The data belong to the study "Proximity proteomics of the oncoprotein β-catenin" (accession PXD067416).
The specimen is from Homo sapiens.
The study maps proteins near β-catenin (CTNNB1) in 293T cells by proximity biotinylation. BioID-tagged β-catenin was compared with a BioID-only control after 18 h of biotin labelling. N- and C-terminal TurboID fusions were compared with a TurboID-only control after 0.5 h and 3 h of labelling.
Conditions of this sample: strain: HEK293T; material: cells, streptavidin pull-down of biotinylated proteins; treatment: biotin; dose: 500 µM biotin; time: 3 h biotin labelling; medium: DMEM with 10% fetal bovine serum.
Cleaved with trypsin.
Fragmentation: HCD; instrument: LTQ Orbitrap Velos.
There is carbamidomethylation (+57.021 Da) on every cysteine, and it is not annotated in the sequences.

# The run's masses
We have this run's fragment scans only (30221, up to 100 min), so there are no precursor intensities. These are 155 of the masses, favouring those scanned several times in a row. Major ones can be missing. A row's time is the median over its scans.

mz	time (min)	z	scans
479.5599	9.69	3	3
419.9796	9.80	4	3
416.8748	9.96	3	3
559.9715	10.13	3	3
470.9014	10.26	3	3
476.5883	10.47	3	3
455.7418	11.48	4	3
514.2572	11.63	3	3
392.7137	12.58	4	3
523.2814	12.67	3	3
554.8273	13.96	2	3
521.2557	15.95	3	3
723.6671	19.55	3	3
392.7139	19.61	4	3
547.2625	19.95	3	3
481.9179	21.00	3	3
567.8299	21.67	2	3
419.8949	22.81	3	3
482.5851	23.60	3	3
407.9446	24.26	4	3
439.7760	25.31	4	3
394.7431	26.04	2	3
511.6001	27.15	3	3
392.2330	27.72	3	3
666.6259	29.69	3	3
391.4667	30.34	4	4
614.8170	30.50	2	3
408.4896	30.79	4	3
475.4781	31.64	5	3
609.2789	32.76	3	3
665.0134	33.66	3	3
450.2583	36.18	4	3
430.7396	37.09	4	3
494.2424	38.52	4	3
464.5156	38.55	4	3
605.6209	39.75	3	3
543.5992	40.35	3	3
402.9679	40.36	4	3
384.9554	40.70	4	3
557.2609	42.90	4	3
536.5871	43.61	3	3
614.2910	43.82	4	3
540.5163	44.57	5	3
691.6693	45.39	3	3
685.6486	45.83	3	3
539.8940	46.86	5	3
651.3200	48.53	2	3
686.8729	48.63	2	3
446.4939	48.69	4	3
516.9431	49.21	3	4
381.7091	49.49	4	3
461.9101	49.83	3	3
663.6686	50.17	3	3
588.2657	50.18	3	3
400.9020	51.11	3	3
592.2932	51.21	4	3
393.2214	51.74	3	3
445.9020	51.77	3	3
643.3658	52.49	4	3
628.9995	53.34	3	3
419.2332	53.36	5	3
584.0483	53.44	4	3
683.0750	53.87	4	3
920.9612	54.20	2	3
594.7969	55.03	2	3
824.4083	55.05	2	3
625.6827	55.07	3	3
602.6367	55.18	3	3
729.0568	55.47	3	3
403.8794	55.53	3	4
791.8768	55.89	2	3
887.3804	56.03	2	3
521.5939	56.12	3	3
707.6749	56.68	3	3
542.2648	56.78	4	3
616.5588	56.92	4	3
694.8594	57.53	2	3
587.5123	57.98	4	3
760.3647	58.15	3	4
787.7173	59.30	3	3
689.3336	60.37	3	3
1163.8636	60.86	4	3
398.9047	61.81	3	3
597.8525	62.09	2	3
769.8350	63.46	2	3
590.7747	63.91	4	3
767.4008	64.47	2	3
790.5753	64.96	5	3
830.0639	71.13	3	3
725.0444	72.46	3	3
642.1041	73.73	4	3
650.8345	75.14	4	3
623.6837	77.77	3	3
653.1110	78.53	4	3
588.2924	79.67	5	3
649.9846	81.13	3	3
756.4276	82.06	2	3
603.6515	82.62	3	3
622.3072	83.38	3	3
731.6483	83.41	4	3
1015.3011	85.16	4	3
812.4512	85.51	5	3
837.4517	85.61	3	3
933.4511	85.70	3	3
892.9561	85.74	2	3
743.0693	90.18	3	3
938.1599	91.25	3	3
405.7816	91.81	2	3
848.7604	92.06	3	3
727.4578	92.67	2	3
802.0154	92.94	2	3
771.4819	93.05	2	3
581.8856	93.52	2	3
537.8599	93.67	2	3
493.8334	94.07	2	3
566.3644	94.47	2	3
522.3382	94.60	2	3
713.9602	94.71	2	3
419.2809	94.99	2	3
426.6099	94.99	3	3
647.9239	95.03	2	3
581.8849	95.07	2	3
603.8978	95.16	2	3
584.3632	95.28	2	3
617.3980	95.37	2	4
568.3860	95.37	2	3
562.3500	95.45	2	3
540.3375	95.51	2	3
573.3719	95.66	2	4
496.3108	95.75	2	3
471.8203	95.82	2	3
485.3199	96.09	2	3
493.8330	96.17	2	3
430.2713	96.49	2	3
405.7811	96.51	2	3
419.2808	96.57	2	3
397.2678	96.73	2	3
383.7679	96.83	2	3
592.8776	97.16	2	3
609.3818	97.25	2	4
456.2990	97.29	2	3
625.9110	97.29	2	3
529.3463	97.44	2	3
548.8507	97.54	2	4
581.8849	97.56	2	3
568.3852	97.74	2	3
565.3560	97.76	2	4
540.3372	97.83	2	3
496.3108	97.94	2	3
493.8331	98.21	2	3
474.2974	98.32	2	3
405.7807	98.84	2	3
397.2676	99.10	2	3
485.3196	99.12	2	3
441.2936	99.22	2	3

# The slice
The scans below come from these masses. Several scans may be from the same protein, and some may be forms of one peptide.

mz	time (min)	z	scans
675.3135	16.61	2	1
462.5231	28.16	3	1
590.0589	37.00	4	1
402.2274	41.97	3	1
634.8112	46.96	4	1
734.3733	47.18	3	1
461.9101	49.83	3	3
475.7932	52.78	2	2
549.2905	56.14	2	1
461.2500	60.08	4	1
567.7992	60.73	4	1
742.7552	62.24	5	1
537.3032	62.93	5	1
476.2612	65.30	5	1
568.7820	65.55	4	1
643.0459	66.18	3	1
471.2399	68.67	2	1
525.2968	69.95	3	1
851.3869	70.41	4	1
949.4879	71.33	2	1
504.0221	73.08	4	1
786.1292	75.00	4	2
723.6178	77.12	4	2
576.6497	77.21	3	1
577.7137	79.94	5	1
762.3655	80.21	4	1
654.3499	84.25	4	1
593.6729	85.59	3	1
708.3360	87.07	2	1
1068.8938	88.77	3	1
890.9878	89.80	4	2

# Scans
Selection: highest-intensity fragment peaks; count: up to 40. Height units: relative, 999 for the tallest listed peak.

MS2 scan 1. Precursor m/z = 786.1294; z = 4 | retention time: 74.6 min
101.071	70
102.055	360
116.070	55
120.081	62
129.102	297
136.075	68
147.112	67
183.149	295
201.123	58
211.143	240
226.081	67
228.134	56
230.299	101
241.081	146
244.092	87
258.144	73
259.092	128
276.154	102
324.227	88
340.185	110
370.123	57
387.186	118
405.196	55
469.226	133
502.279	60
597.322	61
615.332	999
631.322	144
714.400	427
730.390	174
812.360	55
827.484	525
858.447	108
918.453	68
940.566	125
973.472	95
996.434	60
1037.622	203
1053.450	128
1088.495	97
Peptide candidates:
* MRLTEVQDDKEEEEEENPLLVPLEEK (fairly high, 90%)
Protein: pre-rRNA 2'-O-ribose RNA methyltransferase FTSJ3 (FTSJ3, Q8IY81)
Interpreted peaks:
| m/z | ion |
|---|---|
| 147.112 | y1 |
| 276.154 | y2 |
| 405.196 | y3 |
| 615.332 | y5 |
| 714.400 | y6 |
| 827.484 | y7 |
| 940.566 | y8 |
| 1037.622 | y9 |
| 502.279 | b4 |
| 631.322 | b5 |
| 730.390 | b6 |
| 858.447 | b7 |
| 973.472 | b8 |
| 1088.495 | b9 |
| 129.102 | y1-18 |
| 258.144 | y2-18 |
| 387.186 | y3-18 |
| 597.322 | y5-18 |
| 183.149 | internal PL-28 |
| 211.143 | internal PL |
| 228.134 | internal VQ |
| 241.081 | internal EE-18 |
| 244.092 | internal QD |
| 259.092 | internal EE |
| 324.227 | internal PLL |
| 340.185 | internal PLE |
| 469.226 | internal PLEE |
| 101.071 | imm Q |
| 102.055 | imm E |

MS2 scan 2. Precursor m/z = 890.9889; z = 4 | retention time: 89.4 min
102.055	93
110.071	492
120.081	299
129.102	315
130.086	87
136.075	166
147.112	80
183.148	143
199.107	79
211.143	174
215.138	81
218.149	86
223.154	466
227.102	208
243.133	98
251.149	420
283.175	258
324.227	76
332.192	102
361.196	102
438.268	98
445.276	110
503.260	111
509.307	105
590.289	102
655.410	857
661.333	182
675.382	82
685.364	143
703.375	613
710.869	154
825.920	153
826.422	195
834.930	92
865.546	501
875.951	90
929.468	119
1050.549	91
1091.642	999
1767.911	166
Peptide candidates: no peptide assigned

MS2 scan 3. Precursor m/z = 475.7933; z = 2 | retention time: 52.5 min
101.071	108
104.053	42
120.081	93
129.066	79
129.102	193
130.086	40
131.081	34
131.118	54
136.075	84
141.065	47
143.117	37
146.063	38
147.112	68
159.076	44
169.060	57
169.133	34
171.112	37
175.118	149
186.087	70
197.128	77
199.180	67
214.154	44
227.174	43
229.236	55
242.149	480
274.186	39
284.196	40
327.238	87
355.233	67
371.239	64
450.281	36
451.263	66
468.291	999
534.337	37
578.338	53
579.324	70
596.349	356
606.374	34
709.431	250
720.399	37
Peptide candidates:
* AGLLQPPVR (high, 99%)
Protein: Cell division cycle and apoptosis regulator protein 1 (CCAR1, Q8IX12)
Interpreted peaks:
| m/z | ion |
|---|---|
| 175.118 | y1 |
| 274.186 | y2 |
| 371.239 | y3 |
| 468.291 | y4 |
| 596.349 | y5 |
| 709.431 | y6 |
| 129.066 | b2 |
| 242.149 | b3 |
| 355.233 | b4 |
| 450.281 | y4-18 |
| 451.263 | y4-17 |
| 579.324 | y5-17 |
| 101.071 | a2 |
| 214.154 | a3 |
| 327.238 | a4 |
| 143.117 | internal GL-28 |
| 169.133 | internal PV-28 |
| 171.112 | internal GL |
| 197.128 | internal PV |
| 199.180 | internal LL-28 |
| 227.174 | internal LL |
| 284.196 | internal GLL |

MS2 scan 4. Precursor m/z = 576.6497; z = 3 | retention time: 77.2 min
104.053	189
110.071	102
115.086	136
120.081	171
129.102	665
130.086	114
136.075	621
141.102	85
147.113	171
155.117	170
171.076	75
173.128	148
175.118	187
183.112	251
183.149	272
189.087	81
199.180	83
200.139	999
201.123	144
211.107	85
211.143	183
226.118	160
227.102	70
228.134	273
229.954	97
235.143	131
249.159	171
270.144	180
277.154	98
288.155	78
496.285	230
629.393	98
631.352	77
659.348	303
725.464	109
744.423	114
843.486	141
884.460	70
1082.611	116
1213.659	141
Peptide candidates:
* NLSTVMDEIHTVLKK (fairly high, 90%)
Protein: Cell division cycle and apoptosis regulator protein 1 (CCAR1, Q8IX12)
Interpreted peaks:
| m/z | ion |
|---|---|
| 147.113 | y1 |
| 725.464 | y6 |
| 1082.611 | y9 |
| 1213.659 | y10 |
| 228.134 | b2 |
| 129.102 | y1-18 |
| 130.086 | y1-17 |
| 211.107 | b2-17 |
| 200.139 | a2 |
| 270.144 | internal STV-18 |
| 288.155 | internal STV |
| 104.053 | imm M |
| 110.071 | imm H |

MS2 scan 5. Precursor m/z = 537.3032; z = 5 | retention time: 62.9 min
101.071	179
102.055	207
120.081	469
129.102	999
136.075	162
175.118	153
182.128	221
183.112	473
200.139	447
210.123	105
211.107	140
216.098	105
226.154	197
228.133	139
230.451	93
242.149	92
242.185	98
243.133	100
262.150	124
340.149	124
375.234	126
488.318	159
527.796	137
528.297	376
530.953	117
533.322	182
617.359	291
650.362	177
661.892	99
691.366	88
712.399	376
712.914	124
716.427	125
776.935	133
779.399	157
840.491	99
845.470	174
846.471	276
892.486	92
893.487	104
Peptide candidates:
* IKVFEGQTNIETSGLPKKPEITPR (fairly high, 90%)
Protein: SH3 domain-containing protein 19 (SH3D19, Q5HYK7)
Interpreted peaks:
| m/z | ion |
|---|---|
| 175.118 | y1 |
| 712.399 | y6 |
| 840.491 | y7 |
| 533.322 | y9(2+) |
| 661.892 | y12(2+) |
| 776.935 | y14(2+) |
| 242.185 | b2 |
| 488.318 | b4 |
| 617.359 | b5 |
| 375.234 | internal KVF |
| 101.071 | imm Q |
| 102.055 | imm E |
| 120.081 | imm F |

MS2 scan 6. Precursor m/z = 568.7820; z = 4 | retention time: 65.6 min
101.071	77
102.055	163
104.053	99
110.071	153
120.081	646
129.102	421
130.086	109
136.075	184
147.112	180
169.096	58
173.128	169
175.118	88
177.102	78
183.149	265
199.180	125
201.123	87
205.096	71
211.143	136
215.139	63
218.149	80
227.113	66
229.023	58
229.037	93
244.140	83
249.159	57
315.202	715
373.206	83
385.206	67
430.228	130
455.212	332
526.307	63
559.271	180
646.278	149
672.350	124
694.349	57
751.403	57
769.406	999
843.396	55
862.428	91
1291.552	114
Peptide candidates:
* SRGPKSDDDGFEIVPIEDPAK (high, 99%)
Protein: pre-rRNA 2'-O-ribose RNA methyltransferase FTSJ3 (FTSJ3, Q8IY81)
Interpreted peaks:
| m/z | ion |
|---|---|
| 147.112 | y1 |
| 218.149 | y2 |
| 315.202 | y3 |
| 430.228 | y4 |
| 559.271 | y5 |
| 672.350 | y6 |
| 769.406 | y7 |
| 385.206 | y7(2+) |
| 244.140 | b2 |
| 526.307 | b5 |
| 843.396 | b8 |
| 1291.552 | b12 |
| 646.278 | b12(2+) |
| 129.102 | y1-18 |
| 130.086 | y1-17 |
| 201.123 | y2-17 |
| 751.403 | y7-18 |
| 227.113 | b2-17 |
| 169.096 | internal PA |
| 177.102 | internal GF-28 |
| 183.149 | internal PI-28 |
| 205.096 | internal GF |
| 211.143 | internal PI |
| 455.212 | internal PIED |
| 102.055 | imm E |
| 120.081 | imm F |

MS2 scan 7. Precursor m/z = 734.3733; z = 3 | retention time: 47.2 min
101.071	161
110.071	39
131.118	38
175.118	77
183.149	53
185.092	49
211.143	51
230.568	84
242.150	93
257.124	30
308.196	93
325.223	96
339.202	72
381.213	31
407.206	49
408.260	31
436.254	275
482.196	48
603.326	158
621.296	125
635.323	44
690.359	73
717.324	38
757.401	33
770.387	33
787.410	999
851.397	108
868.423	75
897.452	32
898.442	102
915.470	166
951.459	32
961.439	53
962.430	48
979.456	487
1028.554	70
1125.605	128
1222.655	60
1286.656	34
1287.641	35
Peptide candidates:
* LQQQHSEQPPLQPSPVMTR (high, 99%)
Protein: Torsin-1A-interacting protein 1 (TOR1AIP1, Q5JTV8)
Interpreted peaks:
| m/z | ion |
|---|---|
| 175.118 | y1 |
| 407.206 | y3 |
| 603.326 | y5 |
| 690.359 | y6 |
| 787.410 | y7 |
| 915.470 | y8 |
| 1028.554 | y9 |
| 1125.605 | y10 |
| 1222.655 | y11 |
| 242.150 | b2 |
| 635.323 | b5 |
| 851.397 | b7 |
| 979.456 | b8 |
| 1286.656 | b11 |
| 770.387 | y7-17 |
| 897.452 | y8-18 |
| 898.442 | y8-17 |
| 961.439 | b8-18 |
| 962.430 | b8-17 |
| 951.459 | a8 |
| 183.149 | internal PL-28 |
| 185.092 | internal PS |
| 211.143 | internal PL |
| 257.124 | internal QQ |
| 308.196 | internal PPL |
| 339.202 | internal PLQ |
| 381.213 | internal PSPV |
| 436.254 | internal QPPL |
| 482.196 | internal QHSE |
| 101.071 | imm Q |
| 110.071 | imm H |

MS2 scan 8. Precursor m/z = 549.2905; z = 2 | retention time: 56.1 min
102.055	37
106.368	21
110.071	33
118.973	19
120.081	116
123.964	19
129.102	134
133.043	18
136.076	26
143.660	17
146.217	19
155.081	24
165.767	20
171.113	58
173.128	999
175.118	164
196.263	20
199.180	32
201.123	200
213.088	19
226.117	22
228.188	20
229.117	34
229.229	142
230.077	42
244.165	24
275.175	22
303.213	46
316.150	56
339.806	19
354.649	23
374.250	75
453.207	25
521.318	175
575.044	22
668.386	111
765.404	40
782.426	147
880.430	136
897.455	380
Peptide candidates:
* SLDNFFAKR (high, 99%)
Protein: Protein CDV3 homolog (CDV3, Q9UKY7)
Interpreted peaks:
| m/z | ion |
|---|---|
| 175.118 | y1 |
| 303.213 | y2 |
| 374.250 | y3 |
| 521.318 | y4 |
| 668.386 | y5 |
| 782.426 | y6 |
| 897.455 | y7 |
| 201.123 | b2 |
| 316.150 | b3 |
| 765.404 | y6-17 |
| 880.430 | y7-17 |
| 173.128 | a2 |
| 229.117 | internal LD |
| 230.077 | internal DN |
| 120.081 | imm F |

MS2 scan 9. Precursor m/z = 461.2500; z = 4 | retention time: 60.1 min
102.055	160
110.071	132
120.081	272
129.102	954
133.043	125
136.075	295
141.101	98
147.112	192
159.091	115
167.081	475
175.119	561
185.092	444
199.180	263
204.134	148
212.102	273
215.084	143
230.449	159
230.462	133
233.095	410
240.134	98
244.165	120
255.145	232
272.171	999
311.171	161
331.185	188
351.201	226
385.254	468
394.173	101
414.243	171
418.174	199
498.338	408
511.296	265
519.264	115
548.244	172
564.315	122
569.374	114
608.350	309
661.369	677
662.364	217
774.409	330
Peptide candidates:
* CKELGLEKEDAALLPR (fairly high, 90%)
Protein: Killer cell lectin-like receptor subfamily G member 2 (KLRG2, A4D1S0)
Interpreted peaks:
| m/z | ion |
|---|---|
| 175.119 | y1 |
| 272.171 | y2 |
| 385.254 | y3 |
| 498.338 | y4 |
| 569.374 | y5 |
| 418.174 | b3 |
| 255.145 | y2-17 |
| 133.043 | a1 |
| 102.055 | imm E |

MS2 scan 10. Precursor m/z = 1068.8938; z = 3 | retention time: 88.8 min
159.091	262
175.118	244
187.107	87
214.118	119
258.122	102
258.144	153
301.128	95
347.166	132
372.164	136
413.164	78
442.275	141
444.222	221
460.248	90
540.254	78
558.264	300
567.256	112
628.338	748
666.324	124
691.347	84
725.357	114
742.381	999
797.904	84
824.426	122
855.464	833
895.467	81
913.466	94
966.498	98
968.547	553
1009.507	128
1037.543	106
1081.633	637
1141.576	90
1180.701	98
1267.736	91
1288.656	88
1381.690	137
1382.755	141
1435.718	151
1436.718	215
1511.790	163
Peptide candidates:
* SVAWNPSPAVCLVAAAVEDSVLLLNPALGDR (high, 99%)
Protein: Ribosome biogenesis protein BOP1 (BOP1, Q14137)
Interpreted peaks:
| m/z | ion |
|---|---|
| 175.118 | y1 |
| 347.166 | y3 |
| 460.248 | y4 |
| 628.338 | y6 |
| 742.381 | y7 |
| 855.464 | y8 |
| 968.547 | y9 |
| 1081.633 | y10 |
| 1180.701 | y11 |
| 1267.736 | y12 |
| 1382.755 | y13 |
| 1511.790 | y14 |
| 187.107 | b2 |
| 258.144 | b3 |
| 444.222 | b4 |
| 558.264 | b5 |
| 1009.507 | b10 |
| 1381.690 | b13 |
| 725.357 | y7-17 |
| 540.254 | b5-18 |
| 214.118 | internal AAA |
| 258.122 | internal AW |
| 301.128 | internal WN |
| 372.164 | internal AWN |
| 159.091 | imm W |

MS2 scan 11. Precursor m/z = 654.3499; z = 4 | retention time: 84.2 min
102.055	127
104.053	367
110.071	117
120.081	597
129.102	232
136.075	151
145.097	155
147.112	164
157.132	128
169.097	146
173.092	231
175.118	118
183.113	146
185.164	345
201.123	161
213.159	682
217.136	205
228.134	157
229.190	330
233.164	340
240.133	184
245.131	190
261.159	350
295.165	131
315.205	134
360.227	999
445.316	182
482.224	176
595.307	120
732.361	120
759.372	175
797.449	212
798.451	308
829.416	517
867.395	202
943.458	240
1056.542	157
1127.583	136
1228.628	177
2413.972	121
Peptide candidates:
* INKLMNESLMLVTALNPHIGYDK (fairly high, 90%)
Protein: Fumarate hydratase, mitochondrial (FH, P07954)
Interpreted peaks:
| m/z | ion |
|---|---|
| 147.112 | y1 |
| 482.224 | y4 |
| 595.307 | y5 |
| 732.361 | y6 |
| 829.416 | y7 |
| 943.458 | y8 |
| 1056.542 | y9 |
| 1127.583 | y10 |
| 1228.628 | y11 |
| 228.134 | b2 |
| 129.102 | y1-18 |
| 102.055 | imm E |
| 104.053 | imm M |
| 110.071 | imm H |
| 136.075 | imm Y |

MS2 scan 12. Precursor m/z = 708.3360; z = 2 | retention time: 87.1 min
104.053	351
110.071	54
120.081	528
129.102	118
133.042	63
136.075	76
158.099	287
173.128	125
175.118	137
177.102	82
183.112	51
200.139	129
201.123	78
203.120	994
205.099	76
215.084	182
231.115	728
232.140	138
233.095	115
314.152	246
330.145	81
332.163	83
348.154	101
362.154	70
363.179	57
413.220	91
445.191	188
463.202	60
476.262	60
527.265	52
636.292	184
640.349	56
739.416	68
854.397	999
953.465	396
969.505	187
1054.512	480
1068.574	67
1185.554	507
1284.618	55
Peptide candidates:
* MVMTVFACLMGR (high, 99%)
Protein: Plastin-3 (PLS3, P13797)
Interpreted peaks:
| m/z | ion |
|---|---|
| 175.118 | y1 |
| 232.140 | y2 |
| 363.179 | y3 |
| 476.262 | y4 |
| 636.292 | y5 |
| 854.397 | y7 |
| 953.465 | y8 |
| 1054.512 | y9 |
| 1185.554 | y10 |
| 1284.618 | y11 |
| 231.115 | b2 |
| 362.154 | b3 |
| 463.202 | b4 |
| 445.191 | b4-18 |
| 203.120 | a2 |
| 173.128 | internal TV-28 |
| 183.112 | internal TV-18 |
| 201.123 | internal TV |
| 205.099 | internal MT-28 |
| 215.084 | internal MT-18 |
| 233.095 | internal MT |
| 314.152 | internal VMT-18 |
| 332.163 | internal VMT |
| 104.053 | imm M |
| 120.081 | imm F |
| 133.042 | imm C(cam) |

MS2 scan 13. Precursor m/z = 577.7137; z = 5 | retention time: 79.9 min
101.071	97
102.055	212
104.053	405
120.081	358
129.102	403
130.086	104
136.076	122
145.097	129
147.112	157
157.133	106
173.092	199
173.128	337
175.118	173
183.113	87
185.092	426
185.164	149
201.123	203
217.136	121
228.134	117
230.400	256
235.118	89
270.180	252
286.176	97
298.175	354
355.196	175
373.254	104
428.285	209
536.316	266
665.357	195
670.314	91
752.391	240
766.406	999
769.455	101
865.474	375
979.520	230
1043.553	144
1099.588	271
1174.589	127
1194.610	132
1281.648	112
Against scan 11, this peptide measures about 270.16 Da heavier. Recurring here: that scan's b2 and y1. Moved by the same mass: scan 11's y4 to 752.391 (y7 here), y5 to 865.474 (y8 here), y7 to 1099.588 (y10 here).
Peptide candidates:
* INKLMNESLMLVTALNPHIGYDKAAK (fairly high, 90%)
Protein: Fumarate hydratase, mitochondrial (FH, P07954)
Interpreted peaks:
| m/z | ion |
|---|---|
| 147.112 | y1 |
| 145.097 | y3(2+) |
| 752.391 | y7 |
| 865.474 | y8 |
| 1099.588 | y10 |
| 228.134 | b2 |
| 1043.553 | b9 |
| 1174.589 | b10 |
| 129.102 | y1-18 |
| 130.086 | y1-17 |
| 201.123 | y2-17 |
| 286.176 | internal TAL |
| 102.055 | imm E |
| 104.053 | imm M |
| 136.076 | imm Y |

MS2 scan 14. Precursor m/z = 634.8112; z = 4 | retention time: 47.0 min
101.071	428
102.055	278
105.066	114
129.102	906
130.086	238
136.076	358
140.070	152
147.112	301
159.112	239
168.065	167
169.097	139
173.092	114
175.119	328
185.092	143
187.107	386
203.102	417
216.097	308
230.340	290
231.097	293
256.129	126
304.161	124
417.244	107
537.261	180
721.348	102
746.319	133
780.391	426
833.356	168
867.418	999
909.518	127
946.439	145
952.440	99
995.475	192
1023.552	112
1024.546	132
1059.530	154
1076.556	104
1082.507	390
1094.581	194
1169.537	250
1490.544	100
Peptide candidates:
* TRMQNDSILKSELGNQSPSTSSR (fairly high, 90%)
Protein: Torsin-1A-interacting protein 1 (TOR1AIP1, Q5JTV8)
Interpreted peaks:
| m/z | ion |
|---|---|
| 175.119 | y1 |
| 537.261 | y5 |
| 721.348 | y7 |
| 746.319 | b6 |
| 833.356 | b7 |
| 946.439 | b8 |
| 1059.530 | b9 |
| 101.071 | imm Q |
| 102.055 | imm E |

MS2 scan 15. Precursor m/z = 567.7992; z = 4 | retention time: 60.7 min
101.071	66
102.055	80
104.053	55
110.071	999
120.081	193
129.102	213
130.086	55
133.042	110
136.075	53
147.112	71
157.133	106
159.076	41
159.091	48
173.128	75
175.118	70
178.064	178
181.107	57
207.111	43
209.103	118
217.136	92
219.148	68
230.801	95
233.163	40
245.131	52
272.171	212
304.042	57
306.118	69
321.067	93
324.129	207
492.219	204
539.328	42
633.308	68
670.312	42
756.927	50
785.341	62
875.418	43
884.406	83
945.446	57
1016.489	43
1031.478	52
Peptide candidates:
* HADPAHQLLLRAPSQGGTWGR (fairly high, 90%)
Protein: Killer cell lectin-like receptor subfamily G member 2 (KLRG2, A4D1S0)
Interpreted peaks:
| m/z | ion |
|---|---|
| 175.118 | y1 |
| 633.308 | y6 |
| 945.446 | y9 |
| 1016.489 | y10 |
| 209.103 | b2 |
| 324.129 | b3 |
| 492.219 | b5 |
| 306.118 | b3-18 |
| 181.107 | a2 |
| 159.076 | internal GT |
| 101.071 | imm Q |
| 110.071 | imm H |
| 159.091 | imm W |

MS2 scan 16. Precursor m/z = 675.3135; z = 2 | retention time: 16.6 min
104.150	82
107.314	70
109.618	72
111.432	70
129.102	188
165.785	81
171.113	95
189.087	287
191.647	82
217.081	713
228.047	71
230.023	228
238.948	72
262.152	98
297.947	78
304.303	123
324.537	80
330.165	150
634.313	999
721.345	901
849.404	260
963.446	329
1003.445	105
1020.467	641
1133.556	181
Peptide candidates:
* SELGNQSPSTSSR (fairly high, 90%)
Protein: Torsin-1A-interacting protein 1 (TOR1AIP1, Q5JTV8)
Interpreted peaks:
| m/z | ion |
|---|---|
| 262.152 | y2 |
| 634.313 | y6 |
| 721.345 | y7 |
| 849.404 | y8 |
| 963.446 | y9 |
| 1020.467 | y10 |
| 1133.556 | y11 |
| 217.081 | b2 |
| 330.165 | b3 |
| 1003.445 | y10-17 |
| 189.087 | a2 |
| 171.113 | internal LG |

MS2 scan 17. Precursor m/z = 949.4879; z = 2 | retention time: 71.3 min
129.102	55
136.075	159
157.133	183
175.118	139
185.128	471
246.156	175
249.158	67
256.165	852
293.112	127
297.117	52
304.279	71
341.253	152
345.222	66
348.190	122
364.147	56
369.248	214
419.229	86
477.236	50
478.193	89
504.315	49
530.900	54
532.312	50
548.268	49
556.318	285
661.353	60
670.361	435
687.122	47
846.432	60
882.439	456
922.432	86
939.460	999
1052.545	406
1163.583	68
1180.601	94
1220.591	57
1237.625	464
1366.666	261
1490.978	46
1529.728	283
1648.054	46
Peptide candidates:
* ALAIYEGQLGPDNPNVAR (high, 99%)
Protein: Kinesin light chain 4 (KLC4, Q9NSK0)
Interpreted peaks:
| m/z | ion |
|---|---|
| 175.118 | y1 |
| 246.156 | y2 |
| 345.222 | y3 |
| 556.318 | y5 |
| 670.361 | y6 |
| 882.439 | y8 |
| 939.460 | y9 |
| 1052.545 | y10 |
| 1180.601 | y11 |
| 1237.625 | y12 |
| 1366.666 | y13 |
| 1529.728 | y14 |
| 185.128 | b2 |
| 256.165 | b3 |
| 369.248 | b4 |
| 532.312 | b5 |
| 661.353 | b6 |
| 846.432 | b8 |
| 922.432 | y9-17 |
| 1163.583 | y11-17 |
| 1220.591 | y12-17 |
| 157.133 | a2 |
| 341.253 | a4 |
| 504.315 | a5 |
| 293.112 | internal YE |
| 348.190 | internal AIY |
| 477.236 | internal AIYE |
| 478.193 | internal YEGQ |
| 136.075 | imm Y |

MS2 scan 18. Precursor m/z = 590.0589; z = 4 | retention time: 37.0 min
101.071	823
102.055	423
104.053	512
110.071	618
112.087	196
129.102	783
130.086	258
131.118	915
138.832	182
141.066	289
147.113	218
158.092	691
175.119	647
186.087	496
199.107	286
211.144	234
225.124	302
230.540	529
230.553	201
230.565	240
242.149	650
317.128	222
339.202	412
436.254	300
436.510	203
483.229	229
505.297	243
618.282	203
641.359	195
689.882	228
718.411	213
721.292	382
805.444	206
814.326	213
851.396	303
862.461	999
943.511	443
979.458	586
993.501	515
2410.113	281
Relative to scan 7, the neutral mass is about 156.11 Da heavier. Shared peaks include that scan's b2, b7, b8 and y1. Moved by the same mass: scan 7's y7 to 943.511 (y8 here).
Peptide candidates:
* LQQQHSEQPPLQPSPVMTRR (fairly high, 90%)
Protein: Torsin-1A-interacting protein 1 (TOR1AIP1, Q5JTV8)
Interpreted peaks:
| m/z | ion |
|---|---|
| 175.119 | y1 |
| 943.511 | y8 |
| 641.359 | y11(2+) |
| 689.882 | y12(2+) |
| 242.149 | b2 |
| 851.396 | b7 |
| 979.458 | b8 |
| 158.092 | y1-17 |
| 225.124 | b2-17 |
| 339.202 | internal PLQ |
| 436.254 | internal QPPL |
| 101.071 | imm Q |
| 102.055 | imm E |
| 104.053 | imm M |
| 110.071 | imm H |
| 112.087 | imm R-17 |

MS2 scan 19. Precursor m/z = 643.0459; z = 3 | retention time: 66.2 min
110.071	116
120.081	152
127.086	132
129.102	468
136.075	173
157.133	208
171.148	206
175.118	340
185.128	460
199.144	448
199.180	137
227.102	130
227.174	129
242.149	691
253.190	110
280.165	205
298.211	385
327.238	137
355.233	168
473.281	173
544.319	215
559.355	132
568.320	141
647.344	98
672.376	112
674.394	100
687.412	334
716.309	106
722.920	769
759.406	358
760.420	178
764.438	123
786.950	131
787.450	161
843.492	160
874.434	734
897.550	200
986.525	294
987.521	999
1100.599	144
Against scan 3, this peptide measures about 976.54 Da heavier. Recurring here: scan 3's b3, b4 and y1.
Peptide candidates:
* AGLLQPPVRIVSQPQPAR (fairly high, 90%)
Protein: Cell division cycle and apoptosis regulator protein 1 (CCAR1, Q8IX12)
Interpreted peaks:
| m/z | ion |
|---|---|
| 175.118 | y1 |
| 568.320 | y5 |
| 674.394 | y12(2+) |
| 722.920 | y13(2+) |
| 786.950 | y14(2+) |
| 843.492 | y15(2+) |
| 242.149 | b3 |
| 355.233 | b4 |
| 327.238 | a4 |
| 787.450 | y14(2+)+i |

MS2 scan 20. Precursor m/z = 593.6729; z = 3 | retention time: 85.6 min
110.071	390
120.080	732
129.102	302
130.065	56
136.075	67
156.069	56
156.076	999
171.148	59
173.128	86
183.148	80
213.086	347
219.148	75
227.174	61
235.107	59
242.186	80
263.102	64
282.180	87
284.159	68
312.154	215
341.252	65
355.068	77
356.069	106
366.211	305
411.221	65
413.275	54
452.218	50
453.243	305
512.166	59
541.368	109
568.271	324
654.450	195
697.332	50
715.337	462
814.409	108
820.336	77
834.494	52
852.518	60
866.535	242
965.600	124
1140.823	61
Peptide candidates:
* LKVSILPDVVFDSPLH (high, 99%)
Protein: Suppressor of fused homolog (SUFU, Q9UMX1)
Interpreted peaks:
| m/z | ion |
|---|---|
| 156.076 | y1 |
| 366.211 | y3 |
| 453.243 | y4 |
| 568.271 | y5 |
| 715.337 | y6 |
| 814.409 | y7 |
| 242.186 | b2 |
| 341.252 | b3 |
| 541.368 | b5 |
| 654.450 | b6 |
| 866.535 | b8 |
| 965.600 | b9 |
| 697.332 | y6-18 |
| 213.086 | internal PD |
| 227.174 | internal IL |
| 235.107 | internal FD-28 |
| 263.102 | internal FD |
| 312.154 | internal PDV |
| 411.221 | internal PDVV |
| 413.275 | internal VSIL |
| 110.071 | imm H |
| 120.080 | imm F |

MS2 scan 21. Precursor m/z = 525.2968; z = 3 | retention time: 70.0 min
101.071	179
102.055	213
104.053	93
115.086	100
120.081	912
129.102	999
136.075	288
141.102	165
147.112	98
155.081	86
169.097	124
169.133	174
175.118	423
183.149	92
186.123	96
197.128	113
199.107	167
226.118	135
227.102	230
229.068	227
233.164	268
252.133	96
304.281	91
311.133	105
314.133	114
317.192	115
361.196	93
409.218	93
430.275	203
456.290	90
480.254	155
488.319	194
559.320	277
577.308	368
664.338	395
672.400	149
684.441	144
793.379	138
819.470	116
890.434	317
Peptide candidates:
* FLKVPVPESPAFSR (high, 99%)
Protein: Killer cell lectin-like receptor subfamily G member 2 (KLRG2, A4D1S0)
Interpreted peaks:
| m/z | ion |
|---|---|
| 175.118 | y1 |
| 409.218 | y3 |
| 480.254 | y4 |
| 577.308 | y5 |
| 664.338 | y6 |
| 793.379 | y7 |
| 890.434 | y8 |
| 488.319 | b4 |
| 684.441 | b6 |
| 186.123 | b3-18(2+) |
| 233.164 | a2 |
| 141.102 | internal PA-28 |
| 169.097 | internal PA |
| 169.133 | internal VP-28 |
| 197.128 | internal VP |
| 199.107 | internal PE-28 |
| 227.102 | internal PE |
| 314.133 | internal PES |
| 102.055 | imm E |
| 120.081 | imm F |

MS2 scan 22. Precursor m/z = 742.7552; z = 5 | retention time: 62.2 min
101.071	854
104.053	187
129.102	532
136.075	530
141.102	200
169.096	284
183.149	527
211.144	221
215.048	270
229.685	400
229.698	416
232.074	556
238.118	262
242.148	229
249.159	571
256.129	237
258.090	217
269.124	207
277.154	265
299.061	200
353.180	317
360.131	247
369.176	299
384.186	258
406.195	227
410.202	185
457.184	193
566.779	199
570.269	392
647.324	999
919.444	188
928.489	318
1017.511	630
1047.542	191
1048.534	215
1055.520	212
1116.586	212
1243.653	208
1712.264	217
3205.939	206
Peptide candidates:
* ACQPLPASQPCSEPVRPAQEAEEKTWLPSCRK isolated at M+2 (low, 45%)
* ACQPLPASQ(+0.98)PCSEPVRPAQEAEEKTWLPSCRK isolated at M+1 (very low, 5%)
* ACQPLPASQPCSEPVRPAQ(+0.98)EAEEKTWLPSCRK isolated at M+1 (very low, 5%)
Protein: Uncharacterized protein C15orf39 (C15orf39, Q6ZRI6), if the peptide is right
Interpreted peaks for the leading candidate:
| m/z | ion |
|---|---|
| 647.324 | y5 |
| 1047.542 | y8 |
| 232.074 | b2 |
| 360.131 | b3 |
| 457.184 | b4 |
| 570.269 | b5 |
| 129.102 | y1-18 |
| 928.489 | y7-18 |
| 238.118 | internal PAS-18 |
| 256.129 | internal PAS |
| 384.186 | internal PASQ |
| 101.071 | imm Q |

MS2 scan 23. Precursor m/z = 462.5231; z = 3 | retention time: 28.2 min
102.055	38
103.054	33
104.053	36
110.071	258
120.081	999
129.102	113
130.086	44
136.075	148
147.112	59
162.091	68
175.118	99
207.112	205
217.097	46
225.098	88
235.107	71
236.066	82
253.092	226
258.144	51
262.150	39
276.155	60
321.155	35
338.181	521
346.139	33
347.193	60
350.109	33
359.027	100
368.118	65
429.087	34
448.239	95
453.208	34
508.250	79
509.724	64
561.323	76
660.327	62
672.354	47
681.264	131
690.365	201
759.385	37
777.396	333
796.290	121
Peptide candidates:
* DHDYRDMDYR (high, 99%)
Protein: RNA-binding protein 10 (RBM10, P98175)
Interpreted peaks:
| m/z | ion |
|---|---|
| 175.118 | y1 |
| 338.181 | y2 |
| 453.208 | y3 |
| 509.724 | y7(2+) |
| 253.092 | b2 |
| 368.118 | b3 |
| 321.155 | y2-17 |
| 681.264 | y5-18 |
| 350.109 | b3-18 |
| 225.098 | a2 |
| 104.053 | imm M |
| 110.071 | imm H |
| 136.075 | imm Y |

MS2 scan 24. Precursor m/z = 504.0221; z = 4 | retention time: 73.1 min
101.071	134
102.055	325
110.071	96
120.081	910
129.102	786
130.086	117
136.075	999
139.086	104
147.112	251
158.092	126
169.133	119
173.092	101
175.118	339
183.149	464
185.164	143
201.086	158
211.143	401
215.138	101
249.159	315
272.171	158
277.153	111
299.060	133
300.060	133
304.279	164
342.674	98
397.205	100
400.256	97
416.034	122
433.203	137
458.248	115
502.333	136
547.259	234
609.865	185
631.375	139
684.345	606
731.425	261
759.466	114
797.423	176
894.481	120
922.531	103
Peptide candidates:
* QGKYAEAETLYKEILTR (fairly high, 90%)
Protein: Kinesin light chain 4 (KLC4, Q9NSK0)
Interpreted peaks:
| m/z | ion |
|---|---|
| 175.118 | y1 |
| 502.333 | y4 |
| 631.375 | y5 |
| 759.466 | y6 |
| 922.531 | y7 |
| 101.071 | a1 |
| 158.092 | a2 |
| 102.055 | imm E |
| 136.075 | imm Y |

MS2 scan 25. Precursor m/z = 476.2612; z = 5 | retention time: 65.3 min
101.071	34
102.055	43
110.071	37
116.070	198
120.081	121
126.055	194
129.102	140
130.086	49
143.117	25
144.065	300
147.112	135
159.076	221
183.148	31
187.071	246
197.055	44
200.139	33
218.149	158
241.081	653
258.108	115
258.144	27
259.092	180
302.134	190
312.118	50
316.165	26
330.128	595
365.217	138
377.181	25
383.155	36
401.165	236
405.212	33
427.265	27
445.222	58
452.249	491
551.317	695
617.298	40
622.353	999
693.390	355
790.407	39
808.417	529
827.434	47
Peptide candidates:
* KQGLEQFINKVAGHPLAQNER (low, 60%)
Protein: Sorting nexin-3 (SNX3, O60493), if the peptide is right
Interpreted peaks:
| m/z | ion |
|---|---|
| 617.298 | y5 |
| 827.434 | y7 |
| 427.265 | b4 |
| 405.212 | y7-18(2+) |
| 120.081 | b2-18(2+) |
| 101.071 | imm Q |
| 102.055 | imm E |
| 110.071 | imm H |

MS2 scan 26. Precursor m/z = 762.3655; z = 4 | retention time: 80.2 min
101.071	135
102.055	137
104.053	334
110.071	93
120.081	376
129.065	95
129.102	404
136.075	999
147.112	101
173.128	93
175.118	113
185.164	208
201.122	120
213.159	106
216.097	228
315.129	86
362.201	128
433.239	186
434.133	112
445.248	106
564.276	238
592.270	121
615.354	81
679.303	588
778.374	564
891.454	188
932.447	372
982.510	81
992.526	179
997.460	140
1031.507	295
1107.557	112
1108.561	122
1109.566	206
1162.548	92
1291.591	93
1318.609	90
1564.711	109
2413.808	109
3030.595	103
Peptide candidates:
* VIDRDGFEVMECIKGDQYIVDMANTK (high, 99%)
Protein: WD repeat-containing protein 70 (WDR70, Q9NW82)
Interpreted peaks:
| m/z | ion |
|---|---|
| 147.112 | y1 |
| 362.201 | y3 |
| 433.239 | y4 |
| 564.276 | y5 |
| 679.303 | y6 |
| 778.374 | y7 |
| 891.454 | y8 |
| 213.159 | b2 |
| 932.447 | b8 |
| 1031.507 | b9 |
| 1162.548 | b10 |
| 1291.591 | b11 |
| 1564.711 | b13 |
| 129.102 | y1-18 |
| 185.164 | a2 |
| 216.097 | internal NT |
| 101.071 | imm Q |
| 102.055 | imm E |
| 104.053 | imm M |
| 120.081 | imm F |
| 136.075 | imm Y |

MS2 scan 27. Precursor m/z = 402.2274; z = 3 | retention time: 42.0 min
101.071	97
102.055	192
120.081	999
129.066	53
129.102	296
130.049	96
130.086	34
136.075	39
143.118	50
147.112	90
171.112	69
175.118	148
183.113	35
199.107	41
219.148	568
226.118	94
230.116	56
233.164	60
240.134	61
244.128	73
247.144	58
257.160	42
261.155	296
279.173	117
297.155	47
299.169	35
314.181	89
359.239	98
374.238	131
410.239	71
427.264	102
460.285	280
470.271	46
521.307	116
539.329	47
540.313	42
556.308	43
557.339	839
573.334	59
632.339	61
Peptide candidates:
* KQGLEQFINK (high, 99%)
Protein: Sorting nexin-3 (SNX3, O60493)
Interpreted peaks:
| m/z | ion |
|---|---|
| 147.112 | y1 |
| 261.155 | y2 |
| 374.238 | y3 |
| 521.307 | y4 |
| 257.160 | b2 |
| 314.181 | b3 |
| 427.264 | b4 |
| 556.308 | b5 |
| 129.102 | y1-18 |
| 130.086 | y1-17 |
| 244.128 | y2-17 |
| 632.339 | y5-17 |
| 240.134 | b2-17 |
| 120.081 | b2-18(2+) |
| 297.155 | b3-17 |
| 410.239 | b4-17 |
| 299.169 | internal QGL |
| 101.071 | imm Q |
| 102.055 | imm E |

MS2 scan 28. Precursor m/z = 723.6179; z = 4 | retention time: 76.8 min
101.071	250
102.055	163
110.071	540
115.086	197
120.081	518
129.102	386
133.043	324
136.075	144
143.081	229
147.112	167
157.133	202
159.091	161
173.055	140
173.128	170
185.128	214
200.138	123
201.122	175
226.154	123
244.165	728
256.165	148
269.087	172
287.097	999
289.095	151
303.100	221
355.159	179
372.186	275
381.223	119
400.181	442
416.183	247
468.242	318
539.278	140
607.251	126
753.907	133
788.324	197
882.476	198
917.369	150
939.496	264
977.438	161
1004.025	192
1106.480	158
Peptide candidates:
* DGNLIAAACQNGSIQIWDRNLTVHPK (fairly high, 90%)
Protein: WD repeat-containing protein 70 (WDR70, Q9NW82)
Interpreted peaks:
| m/z | ion |
|---|---|
| 147.112 | y1 |
| 244.165 | y2 |
| 381.223 | y3 |
| 753.907 | y12(2+) |
| 882.476 | y15(2+) |
| 939.496 | y16(2+) |
| 173.055 | b2 |
| 287.097 | b3 |
| 400.181 | b4 |
| 129.102 | y1-18 |
| 226.154 | y2-18 |
| 269.087 | b3-18 |
| 372.186 | a4 |
| 115.086 | internal AA-28 |
| 143.081 | internal AA |
| 157.133 | internal IA-28 |
| 173.128 | internal SI-28 |
| 185.128 | internal IA |
| 201.122 | internal SI |
| 256.165 | internal IAA |
| 289.095 | internal CQ |
| 101.071 | imm Q |
| 110.071 | imm H |
| 133.043 | imm C(cam) |
| 159.091 | imm W |

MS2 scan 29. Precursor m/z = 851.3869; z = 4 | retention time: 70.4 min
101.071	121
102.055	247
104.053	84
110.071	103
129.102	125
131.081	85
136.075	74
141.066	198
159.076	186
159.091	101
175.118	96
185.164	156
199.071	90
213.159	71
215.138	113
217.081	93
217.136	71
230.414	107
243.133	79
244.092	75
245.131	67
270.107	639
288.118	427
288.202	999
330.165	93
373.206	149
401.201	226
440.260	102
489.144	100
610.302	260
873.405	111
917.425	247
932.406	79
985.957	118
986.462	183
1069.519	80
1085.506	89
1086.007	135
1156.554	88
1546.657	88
Peptide candidates:
* ASEIMVDDEELAQHPATTEDIRVCCQDIR isolated at M+1 (fairly high, 85%)
Protein: pre-rRNA 2'-O-ribose RNA methyltransferase FTSJ3 (FTSJ3, Q8IY81)
Interpreted peaks:
| m/z | ion |
|---|---|
| 175.118 | y1 |
| 288.202 | y2 |
| 610.302 | y9(2+) |
| 917.425 | y15(2+) |
| 985.957 | y16(2+) |
| 1085.506 | y18(2+) |
| 159.076 | b2 |
| 288.118 | b3 |
| 401.201 | b4 |
| 932.406 | y7-18 |
| 141.066 | b2-18 |
| 270.107 | b3-18 |
| 131.081 | a2 |
| 373.206 | a4 |
| 199.071 | internal SE-18 |
| 215.138 | internal EI-28 |
| 217.081 | internal SE |
| 217.136 | internal IM-28 |
| 243.133 | internal EI |
| 244.092 | internal QD |
| 245.131 | internal IM |
| 330.165 | internal SEI |
| 489.144 | internal DDEE |
| 101.071 | imm Q |
| 102.055 | imm E |
| 104.053 | imm M |
| 110.071 | imm H |
| 986.462 | y16(2+)+i |
| 1086.007 | y18(2+)+i |

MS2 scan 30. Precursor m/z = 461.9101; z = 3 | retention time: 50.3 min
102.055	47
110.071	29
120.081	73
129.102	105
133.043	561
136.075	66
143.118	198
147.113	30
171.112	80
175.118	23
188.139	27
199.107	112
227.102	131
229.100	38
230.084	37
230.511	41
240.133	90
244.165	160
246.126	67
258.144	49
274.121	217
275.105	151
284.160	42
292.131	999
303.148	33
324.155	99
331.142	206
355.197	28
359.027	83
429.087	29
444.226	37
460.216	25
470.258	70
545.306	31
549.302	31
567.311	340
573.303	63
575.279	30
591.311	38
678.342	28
Peptide candidates:
* EKYGIPEPPEPK (high, 99%)
Protein: RNA-binding protein 10 (RBM10, P98175) (or a close relative)
Interpreted peaks:
| m/z | ion |
|---|---|
| 147.113 | y1 |
| 244.165 | y2 |
| 470.258 | y4 |
| 567.311 | y5 |
| 284.160 | y5(2+) |
| 258.144 | b2 |
| 591.311 | b5 |
| 129.102 | y1-18 |
| 355.197 | y3-18 |
| 549.302 | y5-18 |
| 678.342 | y6-18 |
| 240.133 | b2-18 |
| 460.216 | b4-18 |
| 573.303 | b5-18 |
| 102.055 | a1 |
| 324.155 | internal PEP |
| 136.075 | imm Y |

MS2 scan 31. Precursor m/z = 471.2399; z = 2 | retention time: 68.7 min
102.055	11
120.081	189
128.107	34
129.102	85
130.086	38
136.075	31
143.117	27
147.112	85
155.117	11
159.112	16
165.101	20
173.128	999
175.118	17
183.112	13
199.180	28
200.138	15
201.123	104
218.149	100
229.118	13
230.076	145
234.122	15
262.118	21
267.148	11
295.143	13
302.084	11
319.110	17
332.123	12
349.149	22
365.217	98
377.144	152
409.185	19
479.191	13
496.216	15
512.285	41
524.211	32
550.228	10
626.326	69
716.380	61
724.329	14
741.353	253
Relative to scan 8, the neutral mass is about 156.10 Da lighter. The peaks in common include scan 8's b2. Shifted by that mass: scan 8's y2 to 147.112 (y1 here), y3 to 218.149 (y2 here), y4 to 365.217 (y3 here), y5 to 512.285 (y4 here), y6 to 626.326 (y5 here).
Peptide candidates:
* SLDNFFAK (high, 99%)
Protein: Protein CDV3 homolog (CDV3, Q9UKY7)
Interpreted peaks:
| m/z | ion |
|---|---|
| 147.112 | y1 |
| 218.149 | y2 |
| 365.217 | y3 |
| 512.285 | y4 |
| 626.326 | y5 |
| 741.353 | y6 |
| 201.123 | b2 |
| 724.329 | b6 |
| 129.102 | y1-18 |
| 130.086 | y1-17 |
| 200.138 | y2-18 |
| 183.112 | b2-18 |
| 173.128 | a2 |
| 229.118 | internal LD |
| 230.076 | internal DN |
| 234.122 | internal NF-28 |
| 262.118 | internal NF |
| 267.148 | internal FF-28 |
| 295.143 | internal FF |
| 377.144 | internal DNF |
| 409.185 | internal NFF |
| 524.211 | internal DNFF |
| 120.081 | imm F |

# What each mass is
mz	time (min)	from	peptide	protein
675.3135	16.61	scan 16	SELGNQSPSTSSR	TOR1AIP1
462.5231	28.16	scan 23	DHDYRDMDYR	RBM10
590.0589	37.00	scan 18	LQQQHSEQPPLQPSPVMTRR	TOR1AIP1
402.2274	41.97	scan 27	KQGLEQFINK	SNX3
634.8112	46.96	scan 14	TRMQNDSILKSELGNQSPSTSSR	TOR1AIP1
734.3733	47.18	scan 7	LQQQHSEQPPLQPSPVMTR	TOR1AIP1
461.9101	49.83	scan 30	EKYGIPEPPEPK	RBM10 (or a close relative)
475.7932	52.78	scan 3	AGLLQPPVR	CCAR1
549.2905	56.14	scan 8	SLDNFFAKR	CDV3
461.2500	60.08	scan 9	CKELGLEKEDAALLPR	KLRG2
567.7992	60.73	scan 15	HADPAHQLLLRAPSQGGTWGR	KLRG2
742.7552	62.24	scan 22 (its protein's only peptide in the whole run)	ACQPLPASQPCSEPVRPAQEAEEKTWLPSCRK isolated at M+2 (only a guess)	C15orf39, if the peptide is right (rests on one peptide)
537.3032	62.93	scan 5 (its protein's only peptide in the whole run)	IKVFEGQTNIETSGLPKKPEITPR	SH3D19 (rests on one peptide)
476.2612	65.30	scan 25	KQGLEQFINKVAGHPLAQNER (uncertain)	SNX3, if the peptide is right
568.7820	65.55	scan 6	SRGPKSDDDGFEIVPIEDPAK	FTSJ3
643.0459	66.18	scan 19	AGLLQPPVRIVSQPQPAR	CCAR1
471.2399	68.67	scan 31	SLDNFFAK	CDV3
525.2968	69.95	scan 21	FLKVPVPESPAFSR	KLRG2
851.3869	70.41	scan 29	ASEIMVDDEELAQHPATTEDIRVCCQDIR isolated at M+1	FTSJ3
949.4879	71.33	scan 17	ALAIYEGQLGPDNPNVAR	KLC4
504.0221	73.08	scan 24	QGKYAEAETLYKEILTR	KLC4
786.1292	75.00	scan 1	MRLTEVQDDKEEEEEENPLLVPLEEK	FTSJ3
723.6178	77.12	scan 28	DGNLIAAACQNGSIQIWDRNLTVHPK	WDR70
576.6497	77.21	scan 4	NLSTVMDEIHTVLKK	CCAR1
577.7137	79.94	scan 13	INKLMNESLMLVTALNPHIGYDKAAK	FH
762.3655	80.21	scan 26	VIDRDGFEVMECIKGDQYIVDMANTK	WDR70
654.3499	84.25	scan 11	INKLMNESLMLVTALNPHIGYDK	FH
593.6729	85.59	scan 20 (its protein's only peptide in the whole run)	LKVSILPDVVFDSPLH	SUFU (rests on one peptide)
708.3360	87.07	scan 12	MVMTVFACLMGR	PLS3
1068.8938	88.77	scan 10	SVAWNPSPAVCLVAAAVEDSVLLLNPALGDR	BOP1
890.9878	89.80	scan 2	unlabelled	-

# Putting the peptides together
- Scans 1, 6 and 29: 3 peptides of pre-rRNA 2'-O-ribose RNA methyltransferase FTSJ3 (FTSJ3, Q8IY81). These scans cover residues 270-298, 493-518 and 639-659 of its 847 residues.
- Scans 3, 4 and 19: 3 peptides of Cell division cycle and apoptosis regulator protein 1 (CCAR1, Q8IX12). These scans cover residues 276-293 and 1117-1131 of its 1150 residues.
- Scans 7, 14, 16 and 18: 4 peptides of Torsin-1A-interacting protein 1 (TOR1AIP1, Q5JTV8). These scans cover residues 130-149 and 299-321 of its 583 residues.
- Scans 8 and 31: 2 peptides of Protein CDV3 homolog (CDV3, Q9UKY7). These scans cover residues 8-16 of its 258 residues.
- Scans 9, 15 and 21: 3 peptides of Killer cell lectin-like receptor subfamily G member 2 (KLRG2, A4D1S0). These scans cover residues 150-184 and 221-236 of its 409 residues.
- Scans 11 and 13: 2 peptides of Fumarate hydratase, mitochondrial (FH, P07954). These scans cover residues 445-470 of its 510 residues.
- Scans 17 and 24: 2 peptides of Kinesin light chain 4 (KLC4, Q9NSK0). These scans cover residues 363-380 and 392-408 of its 619 residues.
- Scans 23 and 30: 2 peptides of RNA-binding protein 10 (RBM10, P98175). These scans cover residues 33-42 and 823-834 of its 930 residues. 1 of the peptides could also come from a close relative.
- Scans 26 and 28: 2 peptides of WD repeat-containing protein 70 (WDR70, Q9NW82). These scans cover residues 255-280 and 343-368 of its 654 residues.